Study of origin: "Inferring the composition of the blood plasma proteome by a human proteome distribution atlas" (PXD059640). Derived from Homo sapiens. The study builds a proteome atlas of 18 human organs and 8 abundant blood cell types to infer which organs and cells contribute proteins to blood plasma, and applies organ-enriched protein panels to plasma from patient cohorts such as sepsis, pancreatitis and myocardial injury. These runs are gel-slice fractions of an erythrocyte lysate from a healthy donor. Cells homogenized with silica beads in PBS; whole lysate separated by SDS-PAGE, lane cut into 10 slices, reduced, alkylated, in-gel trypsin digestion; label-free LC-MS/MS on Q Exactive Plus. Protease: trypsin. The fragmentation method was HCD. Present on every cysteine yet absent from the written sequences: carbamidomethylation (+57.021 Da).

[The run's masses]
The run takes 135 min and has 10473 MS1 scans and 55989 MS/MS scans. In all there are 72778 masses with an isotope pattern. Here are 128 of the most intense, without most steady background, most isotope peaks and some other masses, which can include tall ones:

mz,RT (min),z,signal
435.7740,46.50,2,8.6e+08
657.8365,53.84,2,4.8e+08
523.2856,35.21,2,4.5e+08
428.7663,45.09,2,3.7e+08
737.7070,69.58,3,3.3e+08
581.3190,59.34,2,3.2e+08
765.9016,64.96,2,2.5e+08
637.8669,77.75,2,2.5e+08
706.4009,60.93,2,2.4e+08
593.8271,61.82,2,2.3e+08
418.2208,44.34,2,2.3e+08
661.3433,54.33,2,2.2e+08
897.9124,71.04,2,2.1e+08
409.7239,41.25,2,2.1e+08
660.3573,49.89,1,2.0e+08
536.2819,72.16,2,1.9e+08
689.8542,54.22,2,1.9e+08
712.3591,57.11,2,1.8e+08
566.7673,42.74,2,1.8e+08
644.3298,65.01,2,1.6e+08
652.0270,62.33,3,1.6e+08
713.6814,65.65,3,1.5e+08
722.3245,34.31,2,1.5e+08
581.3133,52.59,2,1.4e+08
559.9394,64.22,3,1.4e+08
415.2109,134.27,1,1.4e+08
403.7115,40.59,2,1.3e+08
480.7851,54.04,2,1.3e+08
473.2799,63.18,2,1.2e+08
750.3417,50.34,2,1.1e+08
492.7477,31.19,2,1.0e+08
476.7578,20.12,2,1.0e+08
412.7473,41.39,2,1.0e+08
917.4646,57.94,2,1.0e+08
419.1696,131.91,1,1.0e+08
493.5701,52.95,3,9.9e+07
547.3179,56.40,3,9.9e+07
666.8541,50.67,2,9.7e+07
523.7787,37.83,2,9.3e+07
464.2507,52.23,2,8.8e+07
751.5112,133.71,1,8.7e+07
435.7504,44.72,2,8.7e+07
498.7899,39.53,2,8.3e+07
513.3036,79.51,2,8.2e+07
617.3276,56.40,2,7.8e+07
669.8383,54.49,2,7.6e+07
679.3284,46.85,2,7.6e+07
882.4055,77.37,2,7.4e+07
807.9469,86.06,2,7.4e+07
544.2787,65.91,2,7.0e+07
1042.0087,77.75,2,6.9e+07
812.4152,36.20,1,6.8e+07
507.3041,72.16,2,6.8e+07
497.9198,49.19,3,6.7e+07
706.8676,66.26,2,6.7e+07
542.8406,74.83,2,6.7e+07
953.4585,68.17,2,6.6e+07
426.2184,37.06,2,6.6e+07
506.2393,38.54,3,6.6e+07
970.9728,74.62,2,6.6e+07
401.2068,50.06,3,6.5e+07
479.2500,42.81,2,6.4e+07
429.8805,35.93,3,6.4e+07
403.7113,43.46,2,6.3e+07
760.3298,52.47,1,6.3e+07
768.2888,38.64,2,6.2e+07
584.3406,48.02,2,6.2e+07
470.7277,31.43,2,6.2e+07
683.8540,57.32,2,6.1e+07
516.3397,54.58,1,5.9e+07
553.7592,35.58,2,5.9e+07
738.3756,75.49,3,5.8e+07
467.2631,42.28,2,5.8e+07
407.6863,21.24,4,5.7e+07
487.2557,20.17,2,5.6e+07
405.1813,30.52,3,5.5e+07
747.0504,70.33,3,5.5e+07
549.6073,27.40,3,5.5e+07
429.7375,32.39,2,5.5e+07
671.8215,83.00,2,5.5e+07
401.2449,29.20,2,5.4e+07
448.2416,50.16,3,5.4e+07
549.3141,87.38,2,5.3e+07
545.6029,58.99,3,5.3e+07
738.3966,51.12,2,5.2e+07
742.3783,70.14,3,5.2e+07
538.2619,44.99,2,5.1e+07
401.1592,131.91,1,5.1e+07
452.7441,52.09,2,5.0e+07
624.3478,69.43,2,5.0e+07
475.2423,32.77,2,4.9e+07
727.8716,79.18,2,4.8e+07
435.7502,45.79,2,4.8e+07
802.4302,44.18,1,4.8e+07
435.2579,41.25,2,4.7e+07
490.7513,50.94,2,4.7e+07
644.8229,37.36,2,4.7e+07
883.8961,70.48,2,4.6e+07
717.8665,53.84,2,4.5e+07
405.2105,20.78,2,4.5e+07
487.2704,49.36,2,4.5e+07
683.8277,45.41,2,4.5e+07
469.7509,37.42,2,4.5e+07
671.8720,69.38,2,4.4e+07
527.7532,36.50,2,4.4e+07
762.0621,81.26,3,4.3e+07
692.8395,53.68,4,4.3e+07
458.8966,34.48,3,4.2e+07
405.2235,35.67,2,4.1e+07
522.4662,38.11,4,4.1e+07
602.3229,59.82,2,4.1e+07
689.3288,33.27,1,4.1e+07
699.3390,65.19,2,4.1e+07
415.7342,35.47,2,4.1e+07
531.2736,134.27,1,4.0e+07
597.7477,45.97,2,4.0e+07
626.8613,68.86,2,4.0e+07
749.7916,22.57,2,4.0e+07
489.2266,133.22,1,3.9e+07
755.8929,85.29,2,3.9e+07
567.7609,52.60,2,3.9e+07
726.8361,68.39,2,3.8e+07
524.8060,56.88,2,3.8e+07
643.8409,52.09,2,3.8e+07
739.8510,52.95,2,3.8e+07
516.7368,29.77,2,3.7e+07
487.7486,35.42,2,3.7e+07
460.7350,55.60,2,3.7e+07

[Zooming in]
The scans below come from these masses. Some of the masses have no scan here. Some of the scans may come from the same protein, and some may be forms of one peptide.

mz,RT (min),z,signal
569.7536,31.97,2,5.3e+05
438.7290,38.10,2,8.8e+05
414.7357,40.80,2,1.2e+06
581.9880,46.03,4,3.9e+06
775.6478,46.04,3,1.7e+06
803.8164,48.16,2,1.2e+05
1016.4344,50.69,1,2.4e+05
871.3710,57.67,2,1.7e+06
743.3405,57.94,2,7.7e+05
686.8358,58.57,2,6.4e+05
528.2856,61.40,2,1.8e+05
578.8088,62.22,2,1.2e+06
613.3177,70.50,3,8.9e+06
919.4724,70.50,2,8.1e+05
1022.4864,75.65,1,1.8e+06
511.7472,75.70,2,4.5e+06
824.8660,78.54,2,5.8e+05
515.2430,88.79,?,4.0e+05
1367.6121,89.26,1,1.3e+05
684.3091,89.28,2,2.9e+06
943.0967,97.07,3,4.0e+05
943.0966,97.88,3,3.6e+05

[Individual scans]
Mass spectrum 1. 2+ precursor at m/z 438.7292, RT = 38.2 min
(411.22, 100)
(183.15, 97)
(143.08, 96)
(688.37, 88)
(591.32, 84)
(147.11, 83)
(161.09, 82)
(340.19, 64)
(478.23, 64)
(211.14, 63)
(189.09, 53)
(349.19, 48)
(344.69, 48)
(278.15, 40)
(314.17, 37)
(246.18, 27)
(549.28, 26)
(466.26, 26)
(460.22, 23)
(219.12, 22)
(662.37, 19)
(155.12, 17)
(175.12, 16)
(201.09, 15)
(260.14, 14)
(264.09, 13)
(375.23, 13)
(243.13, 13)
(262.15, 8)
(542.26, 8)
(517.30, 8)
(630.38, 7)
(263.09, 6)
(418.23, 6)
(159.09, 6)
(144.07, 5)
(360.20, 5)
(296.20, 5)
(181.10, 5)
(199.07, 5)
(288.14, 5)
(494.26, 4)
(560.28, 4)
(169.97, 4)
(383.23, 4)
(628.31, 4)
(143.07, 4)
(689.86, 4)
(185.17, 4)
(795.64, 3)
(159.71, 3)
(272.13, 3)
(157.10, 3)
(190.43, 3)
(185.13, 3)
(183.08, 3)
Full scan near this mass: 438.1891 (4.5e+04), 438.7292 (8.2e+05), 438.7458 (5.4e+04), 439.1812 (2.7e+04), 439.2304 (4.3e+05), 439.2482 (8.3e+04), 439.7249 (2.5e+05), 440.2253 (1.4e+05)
Match: STPLEAMK, 99%
Protein: Methanethiol oxidase (SELENBP1, Q13228)
Assigned peaks: 411.22 is internal PLEA, 183.15 is internal PL-CO, 688.37 is y6, 591.32 is y5, 147.11 is y1, 161.09 is a2, 340.19 is internal PLE, 478.23 is y4, 211.14 is internal PL, 189.09 is b2, 349.19 is y3, 344.69 is y6++, 278.15 is y2, 314.17 is internal LEA, 460.22 is y4-H2O, 201.09 is internal EA, 260.14 is y2-H2O, 243.13 is internal LE, 542.26 is internal PLEAM, 183.08 is internal EA-H2O

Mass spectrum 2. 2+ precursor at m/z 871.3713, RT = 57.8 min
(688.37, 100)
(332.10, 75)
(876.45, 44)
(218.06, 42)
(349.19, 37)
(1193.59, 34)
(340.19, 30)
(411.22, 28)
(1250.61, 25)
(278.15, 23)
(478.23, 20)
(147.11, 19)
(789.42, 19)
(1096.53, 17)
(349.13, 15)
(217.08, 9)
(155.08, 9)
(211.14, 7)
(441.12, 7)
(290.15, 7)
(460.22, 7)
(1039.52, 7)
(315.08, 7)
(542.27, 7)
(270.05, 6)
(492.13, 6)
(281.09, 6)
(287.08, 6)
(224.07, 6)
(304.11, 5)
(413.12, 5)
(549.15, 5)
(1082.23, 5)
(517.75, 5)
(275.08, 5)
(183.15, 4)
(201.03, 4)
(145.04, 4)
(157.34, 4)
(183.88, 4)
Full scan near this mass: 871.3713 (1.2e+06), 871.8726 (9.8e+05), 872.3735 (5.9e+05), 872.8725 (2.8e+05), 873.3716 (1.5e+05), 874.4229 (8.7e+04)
Relative to scan 1, this peptide measures about 865.28 Da heavier. Shared peaks include scan 1's y1, y2, y3, y4 and y6.
Match: CGNCGPGYSTPLEAMK, 99%
Protein: Methanethiol oxidase (SELENBP1, Q13228)
Assigned peaks: 688.37 is y6, 332.10 is b3, 876.45 is y8, 218.06 is b2, 349.19 is y3, 1193.59 is y11, 340.19 is internal PLE, 411.22 is internal PLEA, 1250.61 is y12, 278.15 is y2, 478.23 is y4, 147.11 is y1, 789.42 is y7, 1096.53 is y10, 155.08 is internal GP, 211.14 is internal PL, 460.22 is y4-H2O, 1039.52 is y9, 315.08 is b3-NH3, 542.27 is internal PLEAM, 492.13 is b4, 304.11 is a3, 549.15 is b5, 275.08 is internal NC, 183.15 is internal PL-CO

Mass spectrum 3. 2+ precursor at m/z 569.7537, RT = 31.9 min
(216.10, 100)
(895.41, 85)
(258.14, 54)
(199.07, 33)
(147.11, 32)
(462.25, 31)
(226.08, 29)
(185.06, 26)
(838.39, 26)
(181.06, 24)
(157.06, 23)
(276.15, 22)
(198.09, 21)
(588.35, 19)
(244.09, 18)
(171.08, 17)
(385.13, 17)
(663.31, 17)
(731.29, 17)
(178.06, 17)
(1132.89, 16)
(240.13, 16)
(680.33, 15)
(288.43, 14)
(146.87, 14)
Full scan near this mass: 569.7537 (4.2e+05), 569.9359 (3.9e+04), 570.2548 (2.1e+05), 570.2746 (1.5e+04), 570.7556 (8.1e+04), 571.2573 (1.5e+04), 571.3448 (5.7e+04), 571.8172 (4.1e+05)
Match: NEGGTW(+31.99)SVEK, 90%
Protein: Methanethiol oxidase (SELENBP1, Q13228)
Assigned peaks: 216.10 is a2, 895.41 is y8, 258.14 is y2-H2O, 147.11 is y1, 462.25 is y4, 226.08 is b2-H2O, 838.39 is y7, 276.15 is y2, 244.09 is b2, 663.31 is y5-NH3, 680.33 is y5

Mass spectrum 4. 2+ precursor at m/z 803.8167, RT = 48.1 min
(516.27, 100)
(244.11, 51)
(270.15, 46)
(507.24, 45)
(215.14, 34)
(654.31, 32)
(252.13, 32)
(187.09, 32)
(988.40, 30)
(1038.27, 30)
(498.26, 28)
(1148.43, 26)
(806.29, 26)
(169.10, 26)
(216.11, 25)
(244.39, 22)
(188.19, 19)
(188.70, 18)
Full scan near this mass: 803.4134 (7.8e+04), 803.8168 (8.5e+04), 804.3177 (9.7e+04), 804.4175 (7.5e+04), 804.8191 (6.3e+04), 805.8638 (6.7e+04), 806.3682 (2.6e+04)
Match: GWNTCSSCFGDSTK, 90%
Protein: Methanethiol oxidase (SELENBP1, Q13228)
Assigned peaks: 244.11 is b2, 507.24 is y5, 654.31 is y6, 988.40 is y9, 1148.43 is y10, 216.11 is a2

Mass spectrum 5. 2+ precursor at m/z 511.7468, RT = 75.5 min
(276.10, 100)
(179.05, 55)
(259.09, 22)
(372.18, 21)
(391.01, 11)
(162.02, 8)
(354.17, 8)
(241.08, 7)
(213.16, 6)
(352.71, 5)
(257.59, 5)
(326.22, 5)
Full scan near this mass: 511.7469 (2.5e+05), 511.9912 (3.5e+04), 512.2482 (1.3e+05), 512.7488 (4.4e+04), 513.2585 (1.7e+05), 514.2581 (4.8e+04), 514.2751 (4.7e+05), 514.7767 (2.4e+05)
Match: EEIVYLPC, 98%
Protein: Methanethiol oxidase (SELENBP1, Q13228)
Assigned peaks: 276.10 is y2, 179.05 is y1, 259.09 is b2, 372.18 is b3, 354.17 is b3-H2O, 241.08 is b2-H2O, 213.16 is internal IV

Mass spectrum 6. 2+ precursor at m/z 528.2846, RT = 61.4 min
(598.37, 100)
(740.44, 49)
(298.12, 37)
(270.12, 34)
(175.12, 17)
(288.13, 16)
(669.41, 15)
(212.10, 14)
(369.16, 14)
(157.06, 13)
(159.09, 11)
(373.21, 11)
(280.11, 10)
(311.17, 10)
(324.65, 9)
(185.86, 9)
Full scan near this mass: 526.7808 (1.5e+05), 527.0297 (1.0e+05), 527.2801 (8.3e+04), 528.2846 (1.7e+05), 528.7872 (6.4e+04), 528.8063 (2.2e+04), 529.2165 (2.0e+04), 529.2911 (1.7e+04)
Match: EWAAPNVLR, 99%
Protein: Methanethiol oxidase (SELENBP1, Q13228)
Assigned peaks: 598.37 is y5, 740.44 is y7, 298.12 is b2-H2O, 175.12 is y1, 288.13 is a2, 669.41 is y6, 212.10 is internal PN, 369.16 is b3-H2O, 159.09 is immonium W, 311.17 is internal PNV

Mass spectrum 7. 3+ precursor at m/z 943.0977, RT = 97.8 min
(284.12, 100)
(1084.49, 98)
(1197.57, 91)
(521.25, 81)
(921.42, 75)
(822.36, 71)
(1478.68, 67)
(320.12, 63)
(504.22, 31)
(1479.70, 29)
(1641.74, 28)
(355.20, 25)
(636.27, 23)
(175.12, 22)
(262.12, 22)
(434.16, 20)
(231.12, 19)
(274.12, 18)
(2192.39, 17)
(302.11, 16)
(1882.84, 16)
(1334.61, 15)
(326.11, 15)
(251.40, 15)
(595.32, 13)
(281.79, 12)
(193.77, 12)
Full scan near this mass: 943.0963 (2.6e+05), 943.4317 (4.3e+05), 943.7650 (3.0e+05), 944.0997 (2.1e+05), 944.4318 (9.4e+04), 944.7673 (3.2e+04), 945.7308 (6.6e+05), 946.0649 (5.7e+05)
Match: DGFNPADVEAGLYGSHLYVWDW(+31.99)QR, 85% or something else, 15%
Protein: Methanethiol oxidase (SELENBP1, Q13228)
Assigned peaks: 284.12 is internal PAD, 1084.49 is y7, 1197.57 is y8, 521.25 is y3, 921.42 is y6, 822.36 is y5, 1478.68 is y11, 320.12 is b3, 504.22 is y3-NH3, 1641.74 is y12, 636.27 is y4, 175.12 is y1, 262.12 is internal FN, 434.16 is b4, 302.11 is b3-H2O, 1334.61 is y9

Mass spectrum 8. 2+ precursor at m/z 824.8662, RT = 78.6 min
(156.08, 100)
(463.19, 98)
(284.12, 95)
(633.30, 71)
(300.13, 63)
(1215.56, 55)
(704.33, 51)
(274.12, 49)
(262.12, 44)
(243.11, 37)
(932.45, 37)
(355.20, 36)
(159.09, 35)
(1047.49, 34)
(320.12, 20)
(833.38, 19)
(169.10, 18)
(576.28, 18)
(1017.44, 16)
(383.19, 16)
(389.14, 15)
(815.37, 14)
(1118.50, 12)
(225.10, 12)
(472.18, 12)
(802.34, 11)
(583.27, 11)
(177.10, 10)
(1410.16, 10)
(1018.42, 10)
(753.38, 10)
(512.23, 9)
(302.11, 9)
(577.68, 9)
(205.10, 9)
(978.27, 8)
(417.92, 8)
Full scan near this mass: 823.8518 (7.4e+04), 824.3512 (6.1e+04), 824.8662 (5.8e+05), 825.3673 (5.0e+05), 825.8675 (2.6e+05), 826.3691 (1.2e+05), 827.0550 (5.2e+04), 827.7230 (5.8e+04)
Compared with scan 7, the neutral mass is about 1178.55 Da lighter. Shared peaks include scan 7's b3. Moved by the same mass: scan 7's y11 to 300.13 (y3 here), y12 to 463.19 (y4 here).
Match: DGFNPADVEAGLYGSH, 99%
Protein: Methanethiol oxidase (SELENBP1, Q13228)
Assigned peaks: 156.08 is y1, 463.19 is y4, 284.12 is internal PAD, 633.30 is y6, 300.13 is y3, 1215.56 is y12, 704.33 is y7, 262.12 is internal FN, 243.11 is y2, 932.45 is y9, 320.12 is b3, 833.38 is y8, 169.10 is internal PA, 576.28 is y5, 383.19 is internal PADV, 815.37 is y8-H2O, 1118.50 is y11, 225.10 is y2-H2O, 177.10 is internal GF-CO, 512.23 is internal PADVE, 302.11 is b3-H2O, 205.10 is internal GF

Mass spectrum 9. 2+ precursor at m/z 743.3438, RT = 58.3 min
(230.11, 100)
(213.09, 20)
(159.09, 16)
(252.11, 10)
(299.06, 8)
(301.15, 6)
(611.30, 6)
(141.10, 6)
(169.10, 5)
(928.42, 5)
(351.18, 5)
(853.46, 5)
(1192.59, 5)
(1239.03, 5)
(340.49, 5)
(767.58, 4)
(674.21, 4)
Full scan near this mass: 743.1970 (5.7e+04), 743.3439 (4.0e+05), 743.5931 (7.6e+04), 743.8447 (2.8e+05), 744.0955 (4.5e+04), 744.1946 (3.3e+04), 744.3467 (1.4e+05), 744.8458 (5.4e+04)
Match: HNVM(+15.99)ISTEWAAPN, 99%
Protein: Methanethiol oxidase (SELENBP1, Q13228)
Assigned peaks: 230.11 is y2, 213.09 is y2-NH3, 159.09 is immonium W, 252.11 is b2, 301.15 is y3, 611.30 is b5, 141.10 is internal AP-CO, 169.10 is internal AP, 928.42 is b8, 351.18 is b3

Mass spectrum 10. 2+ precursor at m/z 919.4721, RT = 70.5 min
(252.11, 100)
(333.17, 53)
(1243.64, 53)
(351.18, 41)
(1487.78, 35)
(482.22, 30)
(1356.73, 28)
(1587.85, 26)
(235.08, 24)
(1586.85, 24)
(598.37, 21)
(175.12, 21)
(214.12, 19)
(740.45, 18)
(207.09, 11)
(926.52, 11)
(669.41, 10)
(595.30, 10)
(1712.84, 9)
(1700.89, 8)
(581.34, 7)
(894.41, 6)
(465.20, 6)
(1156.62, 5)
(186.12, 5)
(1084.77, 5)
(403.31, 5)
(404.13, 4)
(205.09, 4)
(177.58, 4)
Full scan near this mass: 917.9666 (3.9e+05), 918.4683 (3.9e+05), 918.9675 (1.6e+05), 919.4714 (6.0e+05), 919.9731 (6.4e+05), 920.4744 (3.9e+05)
Against scan 6, this peptide measures about 782.38 Da heavier. Shared peaks include scan 6's y1, y5, y6 and y7.
Match: HNVMISTEWAAPNVLR, 99%
Protein: Methanethiol oxidase (SELENBP1, Q13228)
Assigned peaks: 252.11 is b2, 333.17 is b3-H2O, 1243.64 is y11, 351.18 is b3, 1487.78 is y13, 482.22 is b4, 1356.73 is y12, 1587.85 is y14 iso1, 235.08 is b2-NH3, 1586.85 is y14, 598.37 is y5, 175.12 is y1, 214.12 is internal NV, 740.45 is y7, 926.52 is y8, 669.41 is y6, 595.30 is b5, 1700.89 is y15, 581.34 is y5-NH3, 894.41 is b8-H2O, 465.20 is b4-NH3, 1156.62 is y10, 186.12 is internal NV-CO

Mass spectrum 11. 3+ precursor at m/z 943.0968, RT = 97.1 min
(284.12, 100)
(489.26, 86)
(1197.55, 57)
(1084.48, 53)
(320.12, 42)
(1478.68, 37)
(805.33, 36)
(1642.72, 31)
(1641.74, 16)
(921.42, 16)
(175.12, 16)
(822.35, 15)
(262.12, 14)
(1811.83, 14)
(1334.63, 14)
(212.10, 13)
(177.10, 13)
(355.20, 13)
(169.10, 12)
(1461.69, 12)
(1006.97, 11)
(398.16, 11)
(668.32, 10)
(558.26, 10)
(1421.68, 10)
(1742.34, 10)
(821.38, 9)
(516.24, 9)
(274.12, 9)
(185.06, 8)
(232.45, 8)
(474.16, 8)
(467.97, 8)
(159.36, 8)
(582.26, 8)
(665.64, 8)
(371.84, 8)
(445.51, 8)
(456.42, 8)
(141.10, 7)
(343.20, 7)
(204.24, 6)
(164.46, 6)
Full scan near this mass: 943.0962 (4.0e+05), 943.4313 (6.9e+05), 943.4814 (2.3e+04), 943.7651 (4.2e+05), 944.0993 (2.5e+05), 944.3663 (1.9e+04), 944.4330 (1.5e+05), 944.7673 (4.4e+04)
Same precursor as scan 7. A modification may sit on another residue here, which would move the fragments between the two sites. Shared peaks include scan 7's y1, y5, y6, y7, y8, y9, y11 and y12.
Match: DGFNPADVEAGLYGSHLYVW(+31.99)DWQR, 85% or something else, 15%
Protein: Methanethiol oxidase (SELENBP1, Q13228)
Assigned peaks: 284.12 is internal PAD, 489.26 is y3, 1197.55 is y8, 1084.48 is y7, 320.12 is b3, 1478.68 is y11, 805.33 is y5-NH3, 1641.74 is y12, 921.42 is y6, 175.12 is y1, 822.35 is y5, 262.12 is internal FN, 1811.83 is y14, 1334.63 is y9, 212.10 is internal NP, 169.10 is internal PA, 398.16 is internal NPAD, 1421.68 is y10, 821.38 is y12++, 141.10 is internal PA-CO

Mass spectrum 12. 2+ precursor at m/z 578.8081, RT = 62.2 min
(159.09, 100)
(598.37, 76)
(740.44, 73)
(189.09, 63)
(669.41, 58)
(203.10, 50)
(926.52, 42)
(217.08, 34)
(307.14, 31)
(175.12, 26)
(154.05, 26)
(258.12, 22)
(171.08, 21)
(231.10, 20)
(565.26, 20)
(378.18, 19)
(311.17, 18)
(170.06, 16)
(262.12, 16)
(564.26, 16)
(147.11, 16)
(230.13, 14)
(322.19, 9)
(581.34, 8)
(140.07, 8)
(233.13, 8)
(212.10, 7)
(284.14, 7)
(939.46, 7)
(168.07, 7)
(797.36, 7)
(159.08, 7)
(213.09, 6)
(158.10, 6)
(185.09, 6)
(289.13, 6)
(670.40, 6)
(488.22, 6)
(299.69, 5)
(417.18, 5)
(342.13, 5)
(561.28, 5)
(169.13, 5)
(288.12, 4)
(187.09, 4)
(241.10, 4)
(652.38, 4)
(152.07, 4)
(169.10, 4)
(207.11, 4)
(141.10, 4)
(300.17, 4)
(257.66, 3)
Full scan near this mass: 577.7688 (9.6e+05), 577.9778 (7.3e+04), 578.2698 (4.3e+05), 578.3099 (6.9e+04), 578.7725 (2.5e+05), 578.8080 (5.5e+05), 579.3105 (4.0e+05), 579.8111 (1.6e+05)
Against scan 6, this peptide measures about 101.05 Da heavier. The peaks in common include scan 6's y1, y5, y6 and y7.
Match: TEWAAPNVLR, 99%
Protein: Methanethiol oxidase (SELENBP1, Q13228)
Assigned peaks: 159.09 is immonium W, 598.37 is y5, 740.44 is y7, 669.41 is y6, 203.10 is a2, 926.52 is y8, 175.12 is y1, 258.12 is internal WA, 231.10 is b2, 311.17 is internal PNV, 230.13 is internal WA-CO, 581.34 is y5-NH3, 212.10 is internal PN, 213.09 is b2-H2O, 158.10 is y1-NH3, 488.22 is b4, 299.69 is y5++, 417.18 is b3, 652.38 is y6-NH3, 169.10 is internal AP, 141.10 is internal AP-CO

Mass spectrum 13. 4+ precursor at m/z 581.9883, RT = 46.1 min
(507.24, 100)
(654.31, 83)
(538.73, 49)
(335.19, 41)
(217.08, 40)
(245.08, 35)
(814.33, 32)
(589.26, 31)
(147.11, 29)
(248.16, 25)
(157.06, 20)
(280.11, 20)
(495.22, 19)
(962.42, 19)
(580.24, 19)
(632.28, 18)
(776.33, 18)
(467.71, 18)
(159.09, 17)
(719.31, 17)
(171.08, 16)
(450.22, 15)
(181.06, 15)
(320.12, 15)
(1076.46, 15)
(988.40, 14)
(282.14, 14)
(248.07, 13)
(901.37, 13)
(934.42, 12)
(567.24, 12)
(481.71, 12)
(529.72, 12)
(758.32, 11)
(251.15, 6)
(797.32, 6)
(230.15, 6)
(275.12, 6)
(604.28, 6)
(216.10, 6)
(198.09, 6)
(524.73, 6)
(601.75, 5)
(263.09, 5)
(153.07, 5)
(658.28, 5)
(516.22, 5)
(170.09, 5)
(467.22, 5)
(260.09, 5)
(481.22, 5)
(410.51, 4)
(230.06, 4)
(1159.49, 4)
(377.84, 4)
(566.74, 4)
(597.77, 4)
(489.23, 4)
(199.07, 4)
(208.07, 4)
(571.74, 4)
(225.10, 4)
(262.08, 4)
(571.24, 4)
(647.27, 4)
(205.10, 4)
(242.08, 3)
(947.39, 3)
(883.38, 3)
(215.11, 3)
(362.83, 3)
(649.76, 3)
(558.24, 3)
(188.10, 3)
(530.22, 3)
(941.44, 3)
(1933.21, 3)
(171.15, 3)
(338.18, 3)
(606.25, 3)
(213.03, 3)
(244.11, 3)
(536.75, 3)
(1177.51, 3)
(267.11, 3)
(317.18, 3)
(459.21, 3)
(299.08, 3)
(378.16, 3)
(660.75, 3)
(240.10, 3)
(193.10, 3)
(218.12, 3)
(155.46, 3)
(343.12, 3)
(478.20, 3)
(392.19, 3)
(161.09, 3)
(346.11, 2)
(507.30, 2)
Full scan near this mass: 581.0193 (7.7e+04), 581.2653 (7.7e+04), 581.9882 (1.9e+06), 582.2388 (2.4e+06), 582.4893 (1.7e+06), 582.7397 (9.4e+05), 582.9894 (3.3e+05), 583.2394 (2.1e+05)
Against scan 4, this peptide measures about 718.31 Da heavier. The peaks in common include that scan's y5, y6 and y9. Moved by the same mass: that scan's b2 to 962.42 (b8 here).
Match: DELHHSGWNTCSSCFGDSTK, 99%
Protein: Methanethiol oxidase (SELENBP1, Q13228)
Assigned peaks: 507.24 is y5, 654.31 is y6, 538.73 is b9++, 335.19 is y3, 217.08 is a2, 245.08 is b2, 814.33 is y7, 589.26 is b10++, 147.11 is y1, 248.16 is y2, 495.22 is b4, 962.42 is b8, 580.24 is b10-H2O++, 632.28 is b5, 776.33 is b7, 159.09 is immonium W, 719.31 is b6, 450.22 is y4, 320.12 is internal FGD, 1076.46 is b9, 988.40 is y9, 248.07 is internal CS, 901.37 is y8, 934.42 is a8, 481.71 is b8++, 529.72 is b9-H2O++, 758.32 is b7-H2O, 251.15 is internal LH, 797.32 is y7-NH3, 230.15 is y2-H2O, 275.12 is internal HH, 604.28 is a5, 216.10 is internal NT, 198.09 is internal NT-H2O, 467.22 is a4, 260.09 is internal GDS, 230.06 is internal CS-H2O, 1159.49 is b10-H2O, 489.23 is y5-H2O, 225.10 is internal HS, 262.08 is internal TC, 205.10 is internal FG, 242.08 is internal GDS-H2O, 188.10 is internal NT-CO, 530.22 is b9-NH3++, 244.11 is internal GW, 1177.51 is b10, 317.18 is y3-H2O, 660.75 is b11-NH3++

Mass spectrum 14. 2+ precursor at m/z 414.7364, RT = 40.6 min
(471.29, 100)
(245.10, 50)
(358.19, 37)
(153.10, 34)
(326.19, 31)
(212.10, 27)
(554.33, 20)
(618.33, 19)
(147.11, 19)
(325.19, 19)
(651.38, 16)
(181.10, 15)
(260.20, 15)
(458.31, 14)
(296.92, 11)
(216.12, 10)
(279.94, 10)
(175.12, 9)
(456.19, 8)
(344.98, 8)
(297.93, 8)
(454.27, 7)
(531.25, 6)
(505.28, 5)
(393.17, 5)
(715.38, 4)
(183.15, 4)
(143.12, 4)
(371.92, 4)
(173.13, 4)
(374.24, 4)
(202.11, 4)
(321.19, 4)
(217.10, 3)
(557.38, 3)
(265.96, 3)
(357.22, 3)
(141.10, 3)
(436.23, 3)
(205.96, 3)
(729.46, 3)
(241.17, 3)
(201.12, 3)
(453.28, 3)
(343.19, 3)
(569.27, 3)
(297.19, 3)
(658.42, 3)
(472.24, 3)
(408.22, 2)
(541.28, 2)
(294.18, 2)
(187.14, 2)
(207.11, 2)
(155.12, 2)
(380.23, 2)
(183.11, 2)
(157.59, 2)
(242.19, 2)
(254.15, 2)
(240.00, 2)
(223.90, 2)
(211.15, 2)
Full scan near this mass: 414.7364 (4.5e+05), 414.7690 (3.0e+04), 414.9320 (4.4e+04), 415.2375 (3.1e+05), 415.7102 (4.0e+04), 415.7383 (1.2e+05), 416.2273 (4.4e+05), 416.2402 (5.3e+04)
Match: LPM(+15.99)PNLK, 99%
Protein: Methanethiol oxidase (SELENBP1, Q13228)
Assigned peaks: 471.29 is y4, 358.19 is y6++, 326.19 is y6-CH4SO++, 554.33 is y5-CH4SO, 618.33 is y5, 147.11 is y1, 325.19 is internal PNL, 651.38 is y6-CH4SO, 260.20 is y2, 456.19 is internal PM(+15.99)PN, 454.27 is y4-NH3, 505.28 is b5-CH4SO, 715.38 is y6, 183.15 is a2, 374.24 is y3, 357.22 is y3-NH3, 453.28 is y4-H2O, 569.27 is b5, 541.28 is a5, 294.18 is b3-CH4SO, 242.19 is y2-H2O, 211.15 is b2

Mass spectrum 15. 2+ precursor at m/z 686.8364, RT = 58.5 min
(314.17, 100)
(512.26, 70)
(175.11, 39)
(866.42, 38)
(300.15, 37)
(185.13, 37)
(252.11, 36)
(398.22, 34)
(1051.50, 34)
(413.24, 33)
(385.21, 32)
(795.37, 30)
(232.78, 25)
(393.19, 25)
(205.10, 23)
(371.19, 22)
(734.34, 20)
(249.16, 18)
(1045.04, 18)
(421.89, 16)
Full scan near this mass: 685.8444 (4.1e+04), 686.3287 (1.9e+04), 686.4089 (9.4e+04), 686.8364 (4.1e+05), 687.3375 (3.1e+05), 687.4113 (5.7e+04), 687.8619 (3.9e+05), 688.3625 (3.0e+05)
Match: FLHNPDAAQGFVG, 99%
Protein: Methanethiol oxidase (SELENBP1, Q13228)
Assigned peaks: 512.26 is b4, 175.11 is y2, 866.42 is b8, 398.22 is b3, 1051.50 is b10, 795.37 is b7

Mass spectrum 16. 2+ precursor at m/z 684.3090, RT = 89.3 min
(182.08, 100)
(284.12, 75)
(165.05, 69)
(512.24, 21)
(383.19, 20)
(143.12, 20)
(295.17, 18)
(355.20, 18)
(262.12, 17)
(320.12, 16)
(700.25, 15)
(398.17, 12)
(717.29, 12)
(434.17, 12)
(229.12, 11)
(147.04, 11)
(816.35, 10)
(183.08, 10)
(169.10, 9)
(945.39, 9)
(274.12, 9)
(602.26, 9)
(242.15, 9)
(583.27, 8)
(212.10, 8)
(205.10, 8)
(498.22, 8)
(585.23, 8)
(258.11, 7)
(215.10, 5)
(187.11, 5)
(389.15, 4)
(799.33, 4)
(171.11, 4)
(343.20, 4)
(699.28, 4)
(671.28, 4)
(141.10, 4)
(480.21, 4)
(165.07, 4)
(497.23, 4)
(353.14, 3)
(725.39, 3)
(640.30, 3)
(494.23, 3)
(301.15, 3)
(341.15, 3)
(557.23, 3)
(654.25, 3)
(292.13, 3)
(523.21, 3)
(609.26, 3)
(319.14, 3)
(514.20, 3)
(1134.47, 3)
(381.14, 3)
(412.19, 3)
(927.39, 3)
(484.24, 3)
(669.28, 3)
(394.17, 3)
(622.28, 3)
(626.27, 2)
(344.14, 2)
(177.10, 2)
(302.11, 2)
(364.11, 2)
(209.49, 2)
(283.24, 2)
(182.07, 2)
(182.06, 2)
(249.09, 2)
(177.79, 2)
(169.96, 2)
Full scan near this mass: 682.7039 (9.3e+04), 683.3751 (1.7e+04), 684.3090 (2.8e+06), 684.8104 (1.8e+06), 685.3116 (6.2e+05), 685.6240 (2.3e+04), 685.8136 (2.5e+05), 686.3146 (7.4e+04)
Compared with scan 8, this peptide measures about 281.11 Da lighter. Shared peaks include scan 8's b3. Moved by the same mass: scan 8's y4 to 182.08 (y1 here), y5 to 295.17 (y2 here).
Match: DGFNPADVEAGLY, 99%
Protein: Methanethiol oxidase (SELENBP1, Q13228)
Assigned peaks: 182.08 is y1, 284.12 is internal PAD, 512.24 is internal PADVE, 383.19 is internal PADV, 295.17 is y2, 320.12 is b3, 700.25 is b7-NH3, 398.17 is internal NPAD, 717.29 is b7, 434.17 is b4, 816.35 is b8, 945.39 is b9, 602.26 is b6, 242.15 is internal AGL, 583.27 is internal PADVEA, 585.23 is b6-NH3, 258.11 is internal EAG, 799.33 is b8-NH3, 699.28 is b7-H2O, 292.13 is a3, 319.14 is internal GFN, 927.39 is b9-H2O, 302.11 is b3-H2O

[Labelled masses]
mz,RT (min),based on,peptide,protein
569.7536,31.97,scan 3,NEGGTW(+31.99)SVEK,SELENBP1
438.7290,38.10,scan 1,STPLEAMK,SELENBP1
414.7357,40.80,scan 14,LPM(+15.99)PNLK,SELENBP1
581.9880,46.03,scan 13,DELHHSGWNTCSSCFGDSTK,SELENBP1
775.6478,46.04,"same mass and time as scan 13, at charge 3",DELHHSGWNTCSSCFGDSTK,SELENBP1
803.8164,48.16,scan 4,GWNTCSSCFGDSTK,SELENBP1
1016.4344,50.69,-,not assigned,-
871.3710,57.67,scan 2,CGNCGPGYSTPLEAMK,SELENBP1
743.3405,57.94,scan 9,HNVM(+15.99)ISTEWAAPN,SELENBP1
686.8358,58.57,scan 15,FLHNPDAAQGFVG,SELENBP1
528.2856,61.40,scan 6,EWAAPNVLR,SELENBP1
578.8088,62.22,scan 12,TEWAAPNVLR,SELENBP1
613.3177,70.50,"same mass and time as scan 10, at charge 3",HNVMISTEWAAPNVLR,SELENBP1
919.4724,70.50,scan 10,HNVMISTEWAAPNVLR,SELENBP1
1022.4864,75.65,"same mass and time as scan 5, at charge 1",EEIVYLPC,SELENBP1
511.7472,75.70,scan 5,EEIVYLPC,SELENBP1
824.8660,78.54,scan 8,DGFNPADVEAGLYGSH,SELENBP1
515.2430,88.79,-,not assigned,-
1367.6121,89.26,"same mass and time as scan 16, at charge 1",DGFNPADVEAGLY,SELENBP1
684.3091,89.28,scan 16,DGFNPADVEAGLY,SELENBP1
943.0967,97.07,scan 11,DGFNPADVEAGLYGSHLYVW(+31.99)DWQR,SELENBP1
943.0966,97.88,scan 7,DGFNPADVEAGLYGSHLYVWDW(+31.99)QR,SELENBP1

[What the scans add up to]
- Scans 1, 2, 3, 4, 5, 6, 7, 8, 9, 10, 11, 12, 13, 14, 15 and 16: 15 peptides of Methanethiol oxidase (SELENBP1, Q13228). These scans cover residues 5-20, 24-31, 63-89, 196-235, 255-267 and 280-289 of its 472 residues.